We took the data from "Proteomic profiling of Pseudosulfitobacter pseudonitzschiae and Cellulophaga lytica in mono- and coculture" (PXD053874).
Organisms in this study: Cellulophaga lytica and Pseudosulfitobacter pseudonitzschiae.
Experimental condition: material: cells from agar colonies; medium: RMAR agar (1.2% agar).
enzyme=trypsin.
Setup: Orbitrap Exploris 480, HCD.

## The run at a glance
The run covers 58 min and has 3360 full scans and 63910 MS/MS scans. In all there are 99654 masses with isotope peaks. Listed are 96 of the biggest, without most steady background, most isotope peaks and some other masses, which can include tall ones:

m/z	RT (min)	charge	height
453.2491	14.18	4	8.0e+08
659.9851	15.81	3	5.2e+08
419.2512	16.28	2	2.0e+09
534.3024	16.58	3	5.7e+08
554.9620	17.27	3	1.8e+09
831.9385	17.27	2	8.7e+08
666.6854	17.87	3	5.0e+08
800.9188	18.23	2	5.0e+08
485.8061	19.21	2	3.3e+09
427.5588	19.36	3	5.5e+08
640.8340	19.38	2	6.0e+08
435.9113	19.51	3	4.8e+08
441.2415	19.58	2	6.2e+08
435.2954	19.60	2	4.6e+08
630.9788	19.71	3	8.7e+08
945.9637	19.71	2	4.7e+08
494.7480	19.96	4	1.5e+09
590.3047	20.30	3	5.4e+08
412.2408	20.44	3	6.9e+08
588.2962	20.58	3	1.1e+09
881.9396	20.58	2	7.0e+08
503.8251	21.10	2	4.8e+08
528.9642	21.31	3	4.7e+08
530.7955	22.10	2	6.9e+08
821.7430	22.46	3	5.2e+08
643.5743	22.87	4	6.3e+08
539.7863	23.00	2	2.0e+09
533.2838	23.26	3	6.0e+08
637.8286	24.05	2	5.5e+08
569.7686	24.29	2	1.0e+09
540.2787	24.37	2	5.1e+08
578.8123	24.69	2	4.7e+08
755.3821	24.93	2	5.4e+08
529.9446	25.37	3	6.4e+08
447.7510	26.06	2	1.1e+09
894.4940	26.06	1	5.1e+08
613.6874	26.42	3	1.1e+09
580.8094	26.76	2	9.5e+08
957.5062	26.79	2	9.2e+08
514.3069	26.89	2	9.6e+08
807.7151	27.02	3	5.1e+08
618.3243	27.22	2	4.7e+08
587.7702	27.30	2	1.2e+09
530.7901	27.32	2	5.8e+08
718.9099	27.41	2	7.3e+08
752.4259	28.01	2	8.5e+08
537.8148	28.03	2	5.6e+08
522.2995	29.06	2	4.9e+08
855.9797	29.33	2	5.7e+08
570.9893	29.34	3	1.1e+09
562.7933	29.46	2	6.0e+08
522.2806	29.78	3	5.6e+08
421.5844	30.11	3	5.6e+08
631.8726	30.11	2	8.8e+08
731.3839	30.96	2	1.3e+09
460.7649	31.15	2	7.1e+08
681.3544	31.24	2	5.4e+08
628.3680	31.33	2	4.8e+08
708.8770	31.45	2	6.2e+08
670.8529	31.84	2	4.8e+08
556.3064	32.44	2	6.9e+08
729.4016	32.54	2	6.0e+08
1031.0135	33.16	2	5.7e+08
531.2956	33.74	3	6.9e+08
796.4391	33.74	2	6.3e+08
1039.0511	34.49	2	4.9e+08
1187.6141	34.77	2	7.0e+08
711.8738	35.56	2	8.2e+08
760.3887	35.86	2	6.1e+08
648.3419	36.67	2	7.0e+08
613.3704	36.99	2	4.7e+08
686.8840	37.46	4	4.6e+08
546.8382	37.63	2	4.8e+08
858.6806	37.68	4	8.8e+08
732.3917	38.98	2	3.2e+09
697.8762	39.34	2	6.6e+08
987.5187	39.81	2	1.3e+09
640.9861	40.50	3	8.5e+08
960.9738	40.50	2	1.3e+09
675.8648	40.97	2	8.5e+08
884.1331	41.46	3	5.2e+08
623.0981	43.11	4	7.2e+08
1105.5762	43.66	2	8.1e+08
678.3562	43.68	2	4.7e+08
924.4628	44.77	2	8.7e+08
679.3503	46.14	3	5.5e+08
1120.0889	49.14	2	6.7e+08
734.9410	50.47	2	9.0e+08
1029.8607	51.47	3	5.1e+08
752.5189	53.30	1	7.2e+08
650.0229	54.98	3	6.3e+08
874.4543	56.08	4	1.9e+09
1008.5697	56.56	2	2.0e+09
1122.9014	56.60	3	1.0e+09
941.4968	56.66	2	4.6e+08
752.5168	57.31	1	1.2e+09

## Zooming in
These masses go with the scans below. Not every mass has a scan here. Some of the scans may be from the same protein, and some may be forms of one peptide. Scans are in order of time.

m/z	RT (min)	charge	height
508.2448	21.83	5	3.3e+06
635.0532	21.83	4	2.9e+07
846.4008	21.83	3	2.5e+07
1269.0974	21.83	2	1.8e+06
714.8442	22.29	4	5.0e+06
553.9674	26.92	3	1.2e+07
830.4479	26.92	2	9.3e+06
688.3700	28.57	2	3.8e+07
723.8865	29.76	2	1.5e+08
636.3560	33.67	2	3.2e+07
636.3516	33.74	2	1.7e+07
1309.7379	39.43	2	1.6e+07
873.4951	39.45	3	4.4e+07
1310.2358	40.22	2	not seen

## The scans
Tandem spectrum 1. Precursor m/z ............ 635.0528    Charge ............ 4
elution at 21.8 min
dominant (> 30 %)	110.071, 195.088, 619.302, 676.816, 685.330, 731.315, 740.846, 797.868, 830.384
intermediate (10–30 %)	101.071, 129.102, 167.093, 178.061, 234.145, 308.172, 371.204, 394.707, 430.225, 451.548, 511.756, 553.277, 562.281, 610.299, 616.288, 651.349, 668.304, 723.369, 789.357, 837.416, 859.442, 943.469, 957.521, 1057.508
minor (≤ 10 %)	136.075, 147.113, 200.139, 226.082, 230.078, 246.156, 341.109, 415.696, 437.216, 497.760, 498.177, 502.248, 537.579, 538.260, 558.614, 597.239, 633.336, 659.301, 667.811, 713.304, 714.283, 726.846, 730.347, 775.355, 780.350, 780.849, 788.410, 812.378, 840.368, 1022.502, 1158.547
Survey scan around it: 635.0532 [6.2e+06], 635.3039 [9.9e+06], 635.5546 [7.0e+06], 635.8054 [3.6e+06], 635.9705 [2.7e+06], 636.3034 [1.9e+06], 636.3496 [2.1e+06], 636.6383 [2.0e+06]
Likeliest peptide: GHLETIHAYTNDQNLVDNMHSK
Confidence: 0.99
Lower-ranked matches: -
Protein: Glyceraldehyde-3-phosphate dehydrogenase, type I (Celly_0009, F0REQ2)
Matched peaks: imm(Q) = 101.071 | imm(H) = 110.071 | y1-H2O = 129.102 | imm(Y) = 136.075 | y1 = 147.113 | a2 = 167.093 | b2 = 195.088 | internal ND = 230.078 | y2 = 234.145 | b3 = 308.172 | y3 = 371.204 | b7++ = 394.707 | y7++ = 415.696 | b8++ = 430.225 | b4 = 437.216 | b12+++ = 451.548 | internal DNMH = 498.177 | y4 = 502.248 | b9++ = 511.756 | b5 = 538.260 | b10-H2O++ = 553.277 | b10++ = 562.281 | b11-H2O++ = 610.299 | y5 = 616.288 | b11++ = 619.302 | b6-H2O = 633.336 | b6 = 651.349 | b12-H2O++ = 667.811 | b12-NH3++ = 668.304 | b12++ = 676.816 | y6-H2O = 713.304 | y6-NH3 = 714.283 | y6 = 731.315 | b13++ = 740.846 | b7 = 788.410 | b14-NH3++ = 789.357 | b14++ = 797.868 | y7-H2O = 812.378 | y7 = 830.384 | b8 = 859.442 | y8 = 943.469 | b9 = 1022.502 | y9 = 1057.508

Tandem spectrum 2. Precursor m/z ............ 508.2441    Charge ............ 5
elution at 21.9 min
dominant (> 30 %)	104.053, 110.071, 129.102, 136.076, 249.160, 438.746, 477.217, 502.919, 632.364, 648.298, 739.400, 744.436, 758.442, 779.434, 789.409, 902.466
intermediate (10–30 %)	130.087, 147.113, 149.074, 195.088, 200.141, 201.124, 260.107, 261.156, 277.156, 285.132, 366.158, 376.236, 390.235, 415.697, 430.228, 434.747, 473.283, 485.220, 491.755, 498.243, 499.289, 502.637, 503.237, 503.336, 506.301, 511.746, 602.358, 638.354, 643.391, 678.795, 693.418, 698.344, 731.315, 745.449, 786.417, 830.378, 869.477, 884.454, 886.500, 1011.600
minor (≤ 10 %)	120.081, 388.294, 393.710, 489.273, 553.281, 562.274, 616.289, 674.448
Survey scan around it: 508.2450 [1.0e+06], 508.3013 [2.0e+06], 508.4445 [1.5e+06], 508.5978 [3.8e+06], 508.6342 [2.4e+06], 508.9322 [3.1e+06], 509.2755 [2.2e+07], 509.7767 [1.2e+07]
Same neutral mass as scan 1, in a different charge state and at about the same time. The peaks in common include that scan's b2, b8++, b10++, y1, y5, y6, y7 and y7++.
Likeliest peptide: GHLETIHAYTNDQNLVDNMHSK
Confidence: 0.90
Lower-ranked matches: -
Protein: Glyceraldehyde-3-phosphate dehydrogenase, type I (Celly_0009, F0REQ2)
Matched peaks: imm(M) = 104.053 | imm(H) = 110.071 | y1-H2O = 129.102 | y1-NH3 = 130.087 | imm(Y) = 136.076 | y1 = 147.113 | b2 = 195.088 | y6++ = 366.158 | y7++ = 415.697 | b8++ = 430.228 | y4-NH3 = 485.220 | b10-H2O++ = 553.281 | b10++ = 562.274 | y5 = 616.289 | y6 = 731.315 | y7 = 830.378
Probably co-isolated: KFEEGGPFEDLKK/3 at m/z 508.60, with y3 = 388.294 | y5 = 632.364 | b6 = 648.298 | y6 = 779.434

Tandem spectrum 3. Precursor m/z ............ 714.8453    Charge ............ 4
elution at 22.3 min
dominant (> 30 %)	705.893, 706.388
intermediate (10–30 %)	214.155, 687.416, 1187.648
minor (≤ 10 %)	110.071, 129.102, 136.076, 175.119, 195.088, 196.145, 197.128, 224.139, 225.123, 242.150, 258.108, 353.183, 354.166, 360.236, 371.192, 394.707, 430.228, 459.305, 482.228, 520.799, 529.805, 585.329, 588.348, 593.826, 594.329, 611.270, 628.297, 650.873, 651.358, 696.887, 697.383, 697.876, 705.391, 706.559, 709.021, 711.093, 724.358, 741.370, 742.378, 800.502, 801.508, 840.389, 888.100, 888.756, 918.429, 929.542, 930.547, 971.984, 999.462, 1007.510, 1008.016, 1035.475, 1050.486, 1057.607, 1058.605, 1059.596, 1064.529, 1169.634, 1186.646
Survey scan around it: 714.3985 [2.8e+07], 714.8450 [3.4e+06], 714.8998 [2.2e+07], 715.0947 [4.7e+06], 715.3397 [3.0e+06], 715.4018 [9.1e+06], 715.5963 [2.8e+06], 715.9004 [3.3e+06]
Against scan 2, the neutral mass is about 319.17 Da heavier. Recurring here: that scan's b2 and b8++. Shifted by that mass: that scan's y6 to 1050.486 (y8 here).
Likeliest peptide: GHLETIHAYTNDQNLVDNMHSKYR
Confidence: 0.90
Lower-ranked matches: -
Protein: Glyceraldehyde-3-phosphate dehydrogenase, type I (Celly_0009, F0REQ2)
Matched peaks: imm(H) = 110.071 | imm(Y) = 136.076 | y1 = 175.119 | b2 = 195.088 | b7++ = 394.707 | b8++ = 430.228 | b6 = 651.358 | b22+++ = 840.389 | y22+++ = 888.100 | y7-NH3 = 918.429 | y16++ = 999.462 | y8 = 1050.486
Probably co-isolated: QIEQEIVEVGKR/2 at m/z 714.40, with b2 = 242.150 | y3 = 360.236 | b3 = 371.192 | y4 = 459.305 | y5 = 588.348 | b5 = 628.297 | y6 = 687.416 | y7 = 800.502 | y8 = 929.542 | y9 = 1057.607 | y10 = 1186.646

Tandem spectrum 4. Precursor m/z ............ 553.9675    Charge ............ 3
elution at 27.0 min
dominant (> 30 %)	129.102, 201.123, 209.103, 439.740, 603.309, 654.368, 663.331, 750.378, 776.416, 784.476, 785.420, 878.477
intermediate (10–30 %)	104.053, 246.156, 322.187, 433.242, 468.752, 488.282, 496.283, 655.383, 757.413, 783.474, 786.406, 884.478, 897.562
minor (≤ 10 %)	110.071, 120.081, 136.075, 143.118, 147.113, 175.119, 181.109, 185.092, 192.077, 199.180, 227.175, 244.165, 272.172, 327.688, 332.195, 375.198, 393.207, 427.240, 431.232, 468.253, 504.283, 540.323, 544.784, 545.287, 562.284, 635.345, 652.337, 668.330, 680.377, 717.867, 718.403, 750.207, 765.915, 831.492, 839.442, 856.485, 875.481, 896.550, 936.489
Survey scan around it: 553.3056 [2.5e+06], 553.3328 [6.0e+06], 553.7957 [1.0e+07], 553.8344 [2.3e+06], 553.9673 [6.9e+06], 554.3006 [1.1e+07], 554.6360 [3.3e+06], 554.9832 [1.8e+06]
Likeliest peptide: GRAAALNMVITETGAGK
Confidence: 0.99
Lower-ranked matches: -
Protein: Glyceraldehyde-3-phosphate dehydrogenase, type I (Celly_0009, F0REQ2)
Matched peaks: imm(M) = 104.053 | y1-H2O = 129.102 | y1 = 147.113 | b7++ = 327.688 | y4 = 332.195 | b8++ = 393.207 | b5 = 427.240 | y5 = 433.242 | b6 = 540.323 | y6 = 562.284 | b7 = 654.368 | y7 = 663.331 | y8 = 776.416 | a9 = 856.485 | y9 = 875.481 | b9 = 884.478

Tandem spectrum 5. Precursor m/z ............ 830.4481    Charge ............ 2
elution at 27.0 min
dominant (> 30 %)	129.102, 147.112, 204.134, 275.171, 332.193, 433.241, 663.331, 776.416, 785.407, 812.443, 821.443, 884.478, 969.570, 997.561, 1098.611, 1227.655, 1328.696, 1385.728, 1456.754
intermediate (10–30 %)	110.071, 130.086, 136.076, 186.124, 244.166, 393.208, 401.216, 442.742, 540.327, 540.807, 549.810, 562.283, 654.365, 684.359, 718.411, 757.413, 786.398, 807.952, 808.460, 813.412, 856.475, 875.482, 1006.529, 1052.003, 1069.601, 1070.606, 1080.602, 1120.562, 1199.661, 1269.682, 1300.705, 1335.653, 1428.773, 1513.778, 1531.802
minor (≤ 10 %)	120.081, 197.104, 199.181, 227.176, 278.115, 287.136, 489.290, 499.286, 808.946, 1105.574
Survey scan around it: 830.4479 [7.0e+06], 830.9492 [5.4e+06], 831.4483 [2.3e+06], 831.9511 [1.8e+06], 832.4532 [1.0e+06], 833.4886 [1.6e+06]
The same neutral mass as scan 4, at another charge and at about the same time. Recurring here: scan 4's b9, y1, y4, y5, y6, y7, y8 and y9.
Likeliest peptide: GRAAALNMVITETGAGK
Confidence: 0.99
Lower-ranked matches: -
Protein: Glyceraldehyde-3-phosphate dehydrogenase, type I (Celly_0009, F0REQ2)
Matched peaks: y1-H2O = 129.102 | y1-NH3 = 130.086 | y1 = 147.112 | y2-H2O = 186.124 | b2-NH3 = 197.104 | y2 = 204.134 | y3 = 275.171 | internal TGAG = 287.136 | y4 = 332.193 | b8++ = 393.208 | y5 = 433.241 | b9++ = 442.742 | b10++ = 499.286 | b6 = 540.327 | b11-H2O++ = 540.807 | b11++ = 549.810 | y6 = 562.283 | b7 = 654.365 | y7 = 663.331 | b14-H2O++ = 684.359 | a8 = 757.413 | y8 = 776.416 | b8 = 785.407 | p-H2O++ = 821.443 | y9 = 875.482 | b9 = 884.478 | a10 = 969.570 | b10 = 997.561 | y10 = 1006.529 | b11-H2O = 1080.602 | b11 = 1098.611 | y11 = 1120.562 | a12 = 1199.661 | b12 = 1227.655 | a13 = 1300.705 | b13 = 1328.696 | b14 = 1385.728 | b15 = 1456.754 | b16 = 1513.778

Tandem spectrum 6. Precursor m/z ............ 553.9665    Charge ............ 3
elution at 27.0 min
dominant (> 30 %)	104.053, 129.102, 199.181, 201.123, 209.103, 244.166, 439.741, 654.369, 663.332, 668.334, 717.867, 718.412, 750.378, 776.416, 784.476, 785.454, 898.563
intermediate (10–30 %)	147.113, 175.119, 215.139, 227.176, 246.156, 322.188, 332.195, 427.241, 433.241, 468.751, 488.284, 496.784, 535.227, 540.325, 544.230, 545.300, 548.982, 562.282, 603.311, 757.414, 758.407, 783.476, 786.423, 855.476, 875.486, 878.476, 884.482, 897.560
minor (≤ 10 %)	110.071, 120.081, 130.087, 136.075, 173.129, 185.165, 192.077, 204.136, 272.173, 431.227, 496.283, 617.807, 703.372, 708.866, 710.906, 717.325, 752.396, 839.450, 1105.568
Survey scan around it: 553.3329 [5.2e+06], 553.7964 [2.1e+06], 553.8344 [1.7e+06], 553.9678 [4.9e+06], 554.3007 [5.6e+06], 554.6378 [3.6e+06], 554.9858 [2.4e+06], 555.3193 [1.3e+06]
Same precursor as scan 4 and at about the same time. The peaks in common include scan 4's b9, y1, y4, y5, y6, y7, y8 and y9.
Likeliest peptide: GRAAALNMVITETGAGK
Confidence: 0.99
Lower-ranked matches: -
Protein: Glyceraldehyde-3-phosphate dehydrogenase, type I (Celly_0009, F0REQ2)
Matched peaks: imm(M) = 104.053 | y1-H2O = 129.102 | y1-NH3 = 130.087 | y1 = 147.113 | y2 = 204.136 | y4 = 332.195 | b5 = 427.241 | y5 = 433.241 | b6 = 540.325 | y6 = 562.282 | b7 = 654.369 | y7 = 663.332 | y8-H2O = 758.407 | y8 = 776.416 | y9 = 875.486 | b9 = 884.482

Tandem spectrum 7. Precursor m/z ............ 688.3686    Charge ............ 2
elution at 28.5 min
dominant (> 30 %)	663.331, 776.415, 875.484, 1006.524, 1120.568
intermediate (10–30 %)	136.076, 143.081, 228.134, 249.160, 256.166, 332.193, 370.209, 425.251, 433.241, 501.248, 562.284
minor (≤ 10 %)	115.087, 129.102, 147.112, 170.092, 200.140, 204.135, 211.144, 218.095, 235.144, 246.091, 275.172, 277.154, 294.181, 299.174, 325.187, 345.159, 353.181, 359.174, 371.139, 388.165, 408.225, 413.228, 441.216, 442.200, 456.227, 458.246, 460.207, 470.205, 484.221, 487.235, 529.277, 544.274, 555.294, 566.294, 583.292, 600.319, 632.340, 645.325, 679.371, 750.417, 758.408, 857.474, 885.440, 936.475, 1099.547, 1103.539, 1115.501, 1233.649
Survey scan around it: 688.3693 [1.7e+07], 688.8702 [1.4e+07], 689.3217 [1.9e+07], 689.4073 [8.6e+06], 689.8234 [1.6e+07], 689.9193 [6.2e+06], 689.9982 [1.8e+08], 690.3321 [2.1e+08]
Against scan 6, the neutral mass is about 284.16 Da lighter. Shared peaks include scan 6's y1, y2, y4, y5, y6, y7, y8 and y9. Shifted by that mass: that scan's b5 to 143.081 (b2 here), b6 to 256.166 (b3 here), b7 to 370.209 (b4 here), b9 to 600.319 (b6 here).
Likeliest peptide: AALNMVITETGAGK
Confidence: 0.99
Lower-ranked matches: -
Protein: Glyceraldehyde-3-phosphate dehydrogenase, type I (Celly_0009, F0REQ2)
Matched peaks: a2 = 115.087 | y1-H2O = 129.102 | b2 = 143.081 | y1 = 147.112 | internal LN-CO = 200.140 | y2 = 204.135 | internal NM-CO = 218.095 | internal LN = 228.134 | internal NM = 246.091 | b3 = 256.166 | y3 = 275.172 | internal ALN = 299.174 | y4 = 332.193 | internal NMV = 345.159 | b4-NH3 = 353.181 | internal LNM = 359.174 | b4 = 370.209 | y5 = 433.241 | internal LNMV = 458.246 | b5-NH3 = 484.221 | b5 = 501.248 | y6-H2O = 544.274 | y6 = 562.284 | b6-NH3 = 583.292 | b6 = 600.319 | y7-H2O = 645.325 | y7 = 663.331 | y8-H2O = 758.408 | y8 = 776.415 | y9-H2O = 857.474 | y9 = 875.484 | y10 = 1006.524 | y11-NH3 = 1103.539 | y11 = 1120.568 | y12 = 1233.649

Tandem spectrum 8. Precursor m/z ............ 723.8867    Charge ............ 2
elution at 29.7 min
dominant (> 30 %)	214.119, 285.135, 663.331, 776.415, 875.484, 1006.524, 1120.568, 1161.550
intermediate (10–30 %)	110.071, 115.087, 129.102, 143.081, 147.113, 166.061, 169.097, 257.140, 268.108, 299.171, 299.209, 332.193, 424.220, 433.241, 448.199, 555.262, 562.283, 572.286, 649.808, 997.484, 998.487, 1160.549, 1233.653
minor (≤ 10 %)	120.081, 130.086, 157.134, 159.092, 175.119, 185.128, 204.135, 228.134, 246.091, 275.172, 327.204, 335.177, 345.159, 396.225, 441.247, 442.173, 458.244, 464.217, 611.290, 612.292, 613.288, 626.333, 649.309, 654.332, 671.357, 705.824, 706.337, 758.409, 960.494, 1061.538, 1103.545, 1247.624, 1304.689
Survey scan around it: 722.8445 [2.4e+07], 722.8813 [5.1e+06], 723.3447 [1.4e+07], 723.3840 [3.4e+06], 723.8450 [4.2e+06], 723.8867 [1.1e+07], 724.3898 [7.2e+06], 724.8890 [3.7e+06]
Relative to scan 7, the neutral mass is about 71.04 Da heavier. Recurring here: scan 7's y5, y6, y7, y8, y9, y10, y11 and y12. Shifted by that mass: that scan's b3 to 327.204 (b4 here), b4 to 441.247 (b5 here), b5 to 572.286 (b6 here), b6 to 671.357 (b7 here).
Likeliest peptide: AAALNMVITETGAGK
Confidence: 0.99
Lower-ranked matches: -
Protein: Glyceraldehyde-3-phosphate dehydrogenase, type I (Celly_0009, F0REQ2)
Matched peaks: a2 = 115.087 | y1-H2O = 129.102 | y1-NH3 = 130.086 | b2 = 143.081 | y1 = 147.113 | internal AL-CO = 157.134 | internal AL = 185.128 | y2 = 204.135 | b3 = 214.119 | internal LN = 228.134 | internal NM = 246.091 | y3 = 275.172 | internal ALN = 299.171 | a4 = 299.209 | b4 = 327.204 | y4 = 332.193 | internal NMV = 345.159 | b5-NH3 = 424.220 | y5 = 433.241 | b5 = 441.247 | internal LNMV = 458.244 | b6-NH3 = 555.262 | y6 = 562.283 | b6 = 572.286 | b7-NH3 = 654.332 | y7 = 663.331 | b7 = 671.357 | y8-H2O = 758.409 | y8 = 776.415 | y9 = 875.484 | y10 = 1006.524 | y11-NH3 = 1103.545 | y11 = 1120.568 | y12 = 1233.653 | y13 = 1304.689

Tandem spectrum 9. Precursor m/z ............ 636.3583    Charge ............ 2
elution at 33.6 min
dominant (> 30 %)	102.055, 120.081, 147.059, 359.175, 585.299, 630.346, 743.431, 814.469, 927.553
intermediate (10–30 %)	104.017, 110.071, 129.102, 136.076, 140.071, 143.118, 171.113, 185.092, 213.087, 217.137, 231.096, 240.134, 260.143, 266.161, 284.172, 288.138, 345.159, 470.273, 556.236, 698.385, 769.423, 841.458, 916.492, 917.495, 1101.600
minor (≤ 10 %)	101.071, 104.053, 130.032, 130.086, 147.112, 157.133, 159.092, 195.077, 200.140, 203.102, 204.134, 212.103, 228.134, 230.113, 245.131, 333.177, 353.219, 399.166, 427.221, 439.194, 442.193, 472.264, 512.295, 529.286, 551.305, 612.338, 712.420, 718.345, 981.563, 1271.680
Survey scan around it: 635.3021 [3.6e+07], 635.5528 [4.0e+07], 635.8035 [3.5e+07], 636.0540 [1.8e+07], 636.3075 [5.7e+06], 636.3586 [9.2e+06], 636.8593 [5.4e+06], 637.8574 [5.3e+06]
Likeliest peptide: AVC[+71.0371]LALPSLEGK
Confidence: 0.90
Lower-ranked matches: -
Protein: Glyceraldehyde-3-phosphate dehydrogenase, type I (Celly_0009, F0REQ2)
Matched peaks: imm(E) = 102.055 | y1-H2O = 129.102 | y1-NH3 = 130.086 | a2 = 143.118 | y1 = 147.112 | b2 = 171.113 | y2 = 204.134 | y3 = 333.177 | b3 = 345.159 | internal C[+71.0371]LA = 359.175 | internal PSLE = 427.221 | b5 = 529.286 | y10++ = 551.305 | y6-H2O = 612.338 | y6 = 630.346 | y7 = 743.431 | y8 = 814.469 | y9 = 927.553 | y10 = 1101.600
Probably co-isolated: QTTENPWDKYETEFALDSVHK/4 at m/z 635.30, with b2 = 230.113 | y2 = 284.172 | y4 = 470.273 | y5 = 585.299 | y6 = 698.385 | y7 = 769.423 | y8 = 916.492

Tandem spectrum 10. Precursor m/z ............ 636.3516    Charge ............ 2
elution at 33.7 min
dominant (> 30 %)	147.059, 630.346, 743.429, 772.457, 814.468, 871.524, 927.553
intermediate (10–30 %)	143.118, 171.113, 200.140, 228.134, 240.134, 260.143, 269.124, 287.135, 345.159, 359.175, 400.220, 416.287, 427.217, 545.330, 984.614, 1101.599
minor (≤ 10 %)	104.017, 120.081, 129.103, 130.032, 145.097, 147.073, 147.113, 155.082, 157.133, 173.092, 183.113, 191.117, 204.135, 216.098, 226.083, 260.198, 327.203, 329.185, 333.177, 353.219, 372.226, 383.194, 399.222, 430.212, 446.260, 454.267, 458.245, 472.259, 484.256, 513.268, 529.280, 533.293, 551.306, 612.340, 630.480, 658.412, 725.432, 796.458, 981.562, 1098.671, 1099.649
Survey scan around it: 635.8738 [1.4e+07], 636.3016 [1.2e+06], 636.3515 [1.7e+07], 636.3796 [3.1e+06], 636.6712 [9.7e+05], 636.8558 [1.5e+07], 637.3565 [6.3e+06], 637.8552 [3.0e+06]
Same precursor as scan 9 and at about the same time. Shared peaks include that scan's y2, y3, y6, y7, y8, y9, y10 and y10++.
Likeliest peptide: AVC[+71.0371]LALPSLEGK
Confidence: 0.90
Lower-ranked matches: -
Protein: Glyceraldehyde-3-phosphate dehydrogenase, type I (Celly_0009, F0REQ2)
Matched peaks: y1-H2O = 129.103 | a2 = 143.118 | y1 = 147.113 | b2 = 171.113 | y2 = 204.135 | y3 = 333.177 | b3 = 345.159 | internal C[+71.0371]LA = 359.175 | y8-NH3++ = 399.222 | internal PSLE = 427.217 | y4 = 446.260 | b4 = 458.245 | internal C[+71.0371]LAL = 472.259 | b5 = 529.280 | y5 = 533.293 | y10++ = 551.306 | y6-H2O = 612.340 | y6 = 630.346 | y7 = 743.429 | y8-H2O = 796.458 | y8 = 814.468 | y9 = 927.553 | y10 = 1101.599
Probably co-isolated: ATNLVNIEGVLK/2 at m/z 635.87, with b2 = 173.092 | y2 = 260.198 | b3 = 287.135 | b4 = 400.220 | y4 = 416.287 | y5 = 545.330 | y6 = 658.412 | y7 = 772.457 | y8 = 871.524 | y9 = 984.614

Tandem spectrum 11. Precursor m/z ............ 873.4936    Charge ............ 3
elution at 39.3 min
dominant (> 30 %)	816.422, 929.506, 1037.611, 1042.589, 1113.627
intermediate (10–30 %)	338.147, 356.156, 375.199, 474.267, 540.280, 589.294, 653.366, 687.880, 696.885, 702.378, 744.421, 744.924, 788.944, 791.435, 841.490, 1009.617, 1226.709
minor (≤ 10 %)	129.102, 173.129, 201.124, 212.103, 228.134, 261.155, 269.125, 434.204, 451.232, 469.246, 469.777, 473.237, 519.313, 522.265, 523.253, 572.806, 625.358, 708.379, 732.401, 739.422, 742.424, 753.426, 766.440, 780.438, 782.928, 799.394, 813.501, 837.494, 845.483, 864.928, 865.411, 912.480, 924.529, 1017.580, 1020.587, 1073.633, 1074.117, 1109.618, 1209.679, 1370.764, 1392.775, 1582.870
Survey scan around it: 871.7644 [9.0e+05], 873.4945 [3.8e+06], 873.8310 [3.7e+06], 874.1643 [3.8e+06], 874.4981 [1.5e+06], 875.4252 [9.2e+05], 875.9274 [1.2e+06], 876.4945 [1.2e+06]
Likeliest peptide: LSSNAIRVPVPNGSLAILNLDVNNK
Confidence: 0.99
Lower-ranked matches: -
Protein: Glyceraldehyde-3-phosphate dehydrogenase, type I (Celly_0009, F0REQ2)
Matched peaks: y1-H2O = 129.102 | a2 = 173.129 | b2 = 201.124 | internal PN = 212.103 | internal LN = 228.134 | y2 = 261.155 | internal PNG = 269.125 | internal PNGS = 356.156 | y3 = 375.199 | b9++ = 469.777 | b5 = 473.237 | y4 = 474.267 | b10++ = 519.313 | internal PNGSLA = 540.280 | y5 = 589.294 | b13++ = 653.366 | b14-H2O++ = 687.880 | b14++ = 696.885 | y6 = 702.378 | b7 = 742.424 | b15-H2O++ = 744.421 | b15-H2O++ iso1 = 744.924 | b15++ = 753.426 | b16-NH3++ = 780.438 | y15-NH3++ = 782.928 | b16++ = 788.944 | y15++ = 791.435 | y7-NH3 = 799.394 | a8 = 813.501 | y7 = 816.422 | b8 = 841.490 | b17++ = 845.483 | y8-NH3 = 912.480 | y8 = 929.506 | a10 = 1009.617 | b10-NH3 = 1020.587 | b10 = 1037.611 | y9 = 1042.589 | y10 = 1113.627 | y23++ = 1209.679 | y11 = 1226.709 | y13 = 1370.764

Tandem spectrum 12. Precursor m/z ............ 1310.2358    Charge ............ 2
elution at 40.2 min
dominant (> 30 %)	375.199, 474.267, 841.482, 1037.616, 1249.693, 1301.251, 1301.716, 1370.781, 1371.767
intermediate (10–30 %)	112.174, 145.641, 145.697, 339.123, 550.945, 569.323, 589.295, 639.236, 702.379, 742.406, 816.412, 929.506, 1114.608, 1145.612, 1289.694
Compared with scan 11, this peptide measures about 1.00 Da heavier. Shared peaks include that scan's b8, b10, y3, y4, y5, y6 and y8.
Likeliest peptide: LSSNAIRVPVPN(deam)GSLAILNLDVNNK
Confidence: 0.90
Lower-ranked matches: -
Protein: Glyceraldehyde-3-phosphate dehydrogenase, type I (Celly_0009, F0REQ2)
Matched peaks: y3 = 375.199 | y4 = 474.267 | y5 = 589.295 | y6 = 702.379 | b8 = 841.482 | y8 = 929.506 | b10 = 1037.616 | b12 = 1249.693 | b13-NH3 = 1289.694 | p-NH3++ = 1301.716

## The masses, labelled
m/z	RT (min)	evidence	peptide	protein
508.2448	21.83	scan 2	GHLETIHAYTNDQNLVDNMHSK	Glyceraldehyde-3-phosphate dehydrogenase, type I (F0REQ2)
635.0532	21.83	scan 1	GHLETIHAYTNDQNLVDNMHSK	Glyceraldehyde-3-phosphate dehydrogenase, type I (F0REQ2)
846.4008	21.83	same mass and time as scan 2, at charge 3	GHLETIHAYTNDQNLVDNMHSK	Glyceraldehyde-3-phosphate dehydrogenase, type I (F0REQ2)
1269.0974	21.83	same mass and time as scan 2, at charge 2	GHLETIHAYTNDQNLVDNMHSK	Glyceraldehyde-3-phosphate dehydrogenase, type I (F0REQ2)
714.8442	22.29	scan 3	GHLETIHAYTNDQNLVDNMHSKYR	Glyceraldehyde-3-phosphate dehydrogenase, type I (F0REQ2)
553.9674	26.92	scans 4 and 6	GRAAALNMVITETGAGK	Glyceraldehyde-3-phosphate dehydrogenase, type I (F0REQ2)
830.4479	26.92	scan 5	GRAAALNMVITETGAGK	Glyceraldehyde-3-phosphate dehydrogenase, type I (F0REQ2)
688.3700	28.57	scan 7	AALNMVITETGAGK	Glyceraldehyde-3-phosphate dehydrogenase, type I (F0REQ2)
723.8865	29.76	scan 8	AAALNMVITETGAGK	Glyceraldehyde-3-phosphate dehydrogenase, type I (F0REQ2)
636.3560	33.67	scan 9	AVC[+71.0371]LALPSLEGK	Glyceraldehyde-3-phosphate dehydrogenase, type I (F0REQ2)
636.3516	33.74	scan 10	AVC[+71.0371]LALPSLEGK	Glyceraldehyde-3-phosphate dehydrogenase, type I (F0REQ2)
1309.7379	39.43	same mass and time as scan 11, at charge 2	LSSNAIRVPVPNGSLAILNLDVNNK	Glyceraldehyde-3-phosphate dehydrogenase, type I (F0REQ2)
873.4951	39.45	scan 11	LSSNAIRVPVPNGSLAILNLDVNNK	Glyceraldehyde-3-phosphate dehydrogenase, type I (F0REQ2)
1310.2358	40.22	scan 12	LSSNAIRVPVPN(deam)GSLAILNLDVNNK	Glyceraldehyde-3-phosphate dehydrogenase, type I (F0REQ2)

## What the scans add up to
- Scans 1, 2, 3, 4, 5, 6, 7, 8, 9, 10, 11 and 12: 7 peptides of Glyceraldehyde-3-phosphate dehydrogenase, type I (Celly_0009, F0REQ2). These scans cover residues 313-336 and 338-391 of its 482 residues.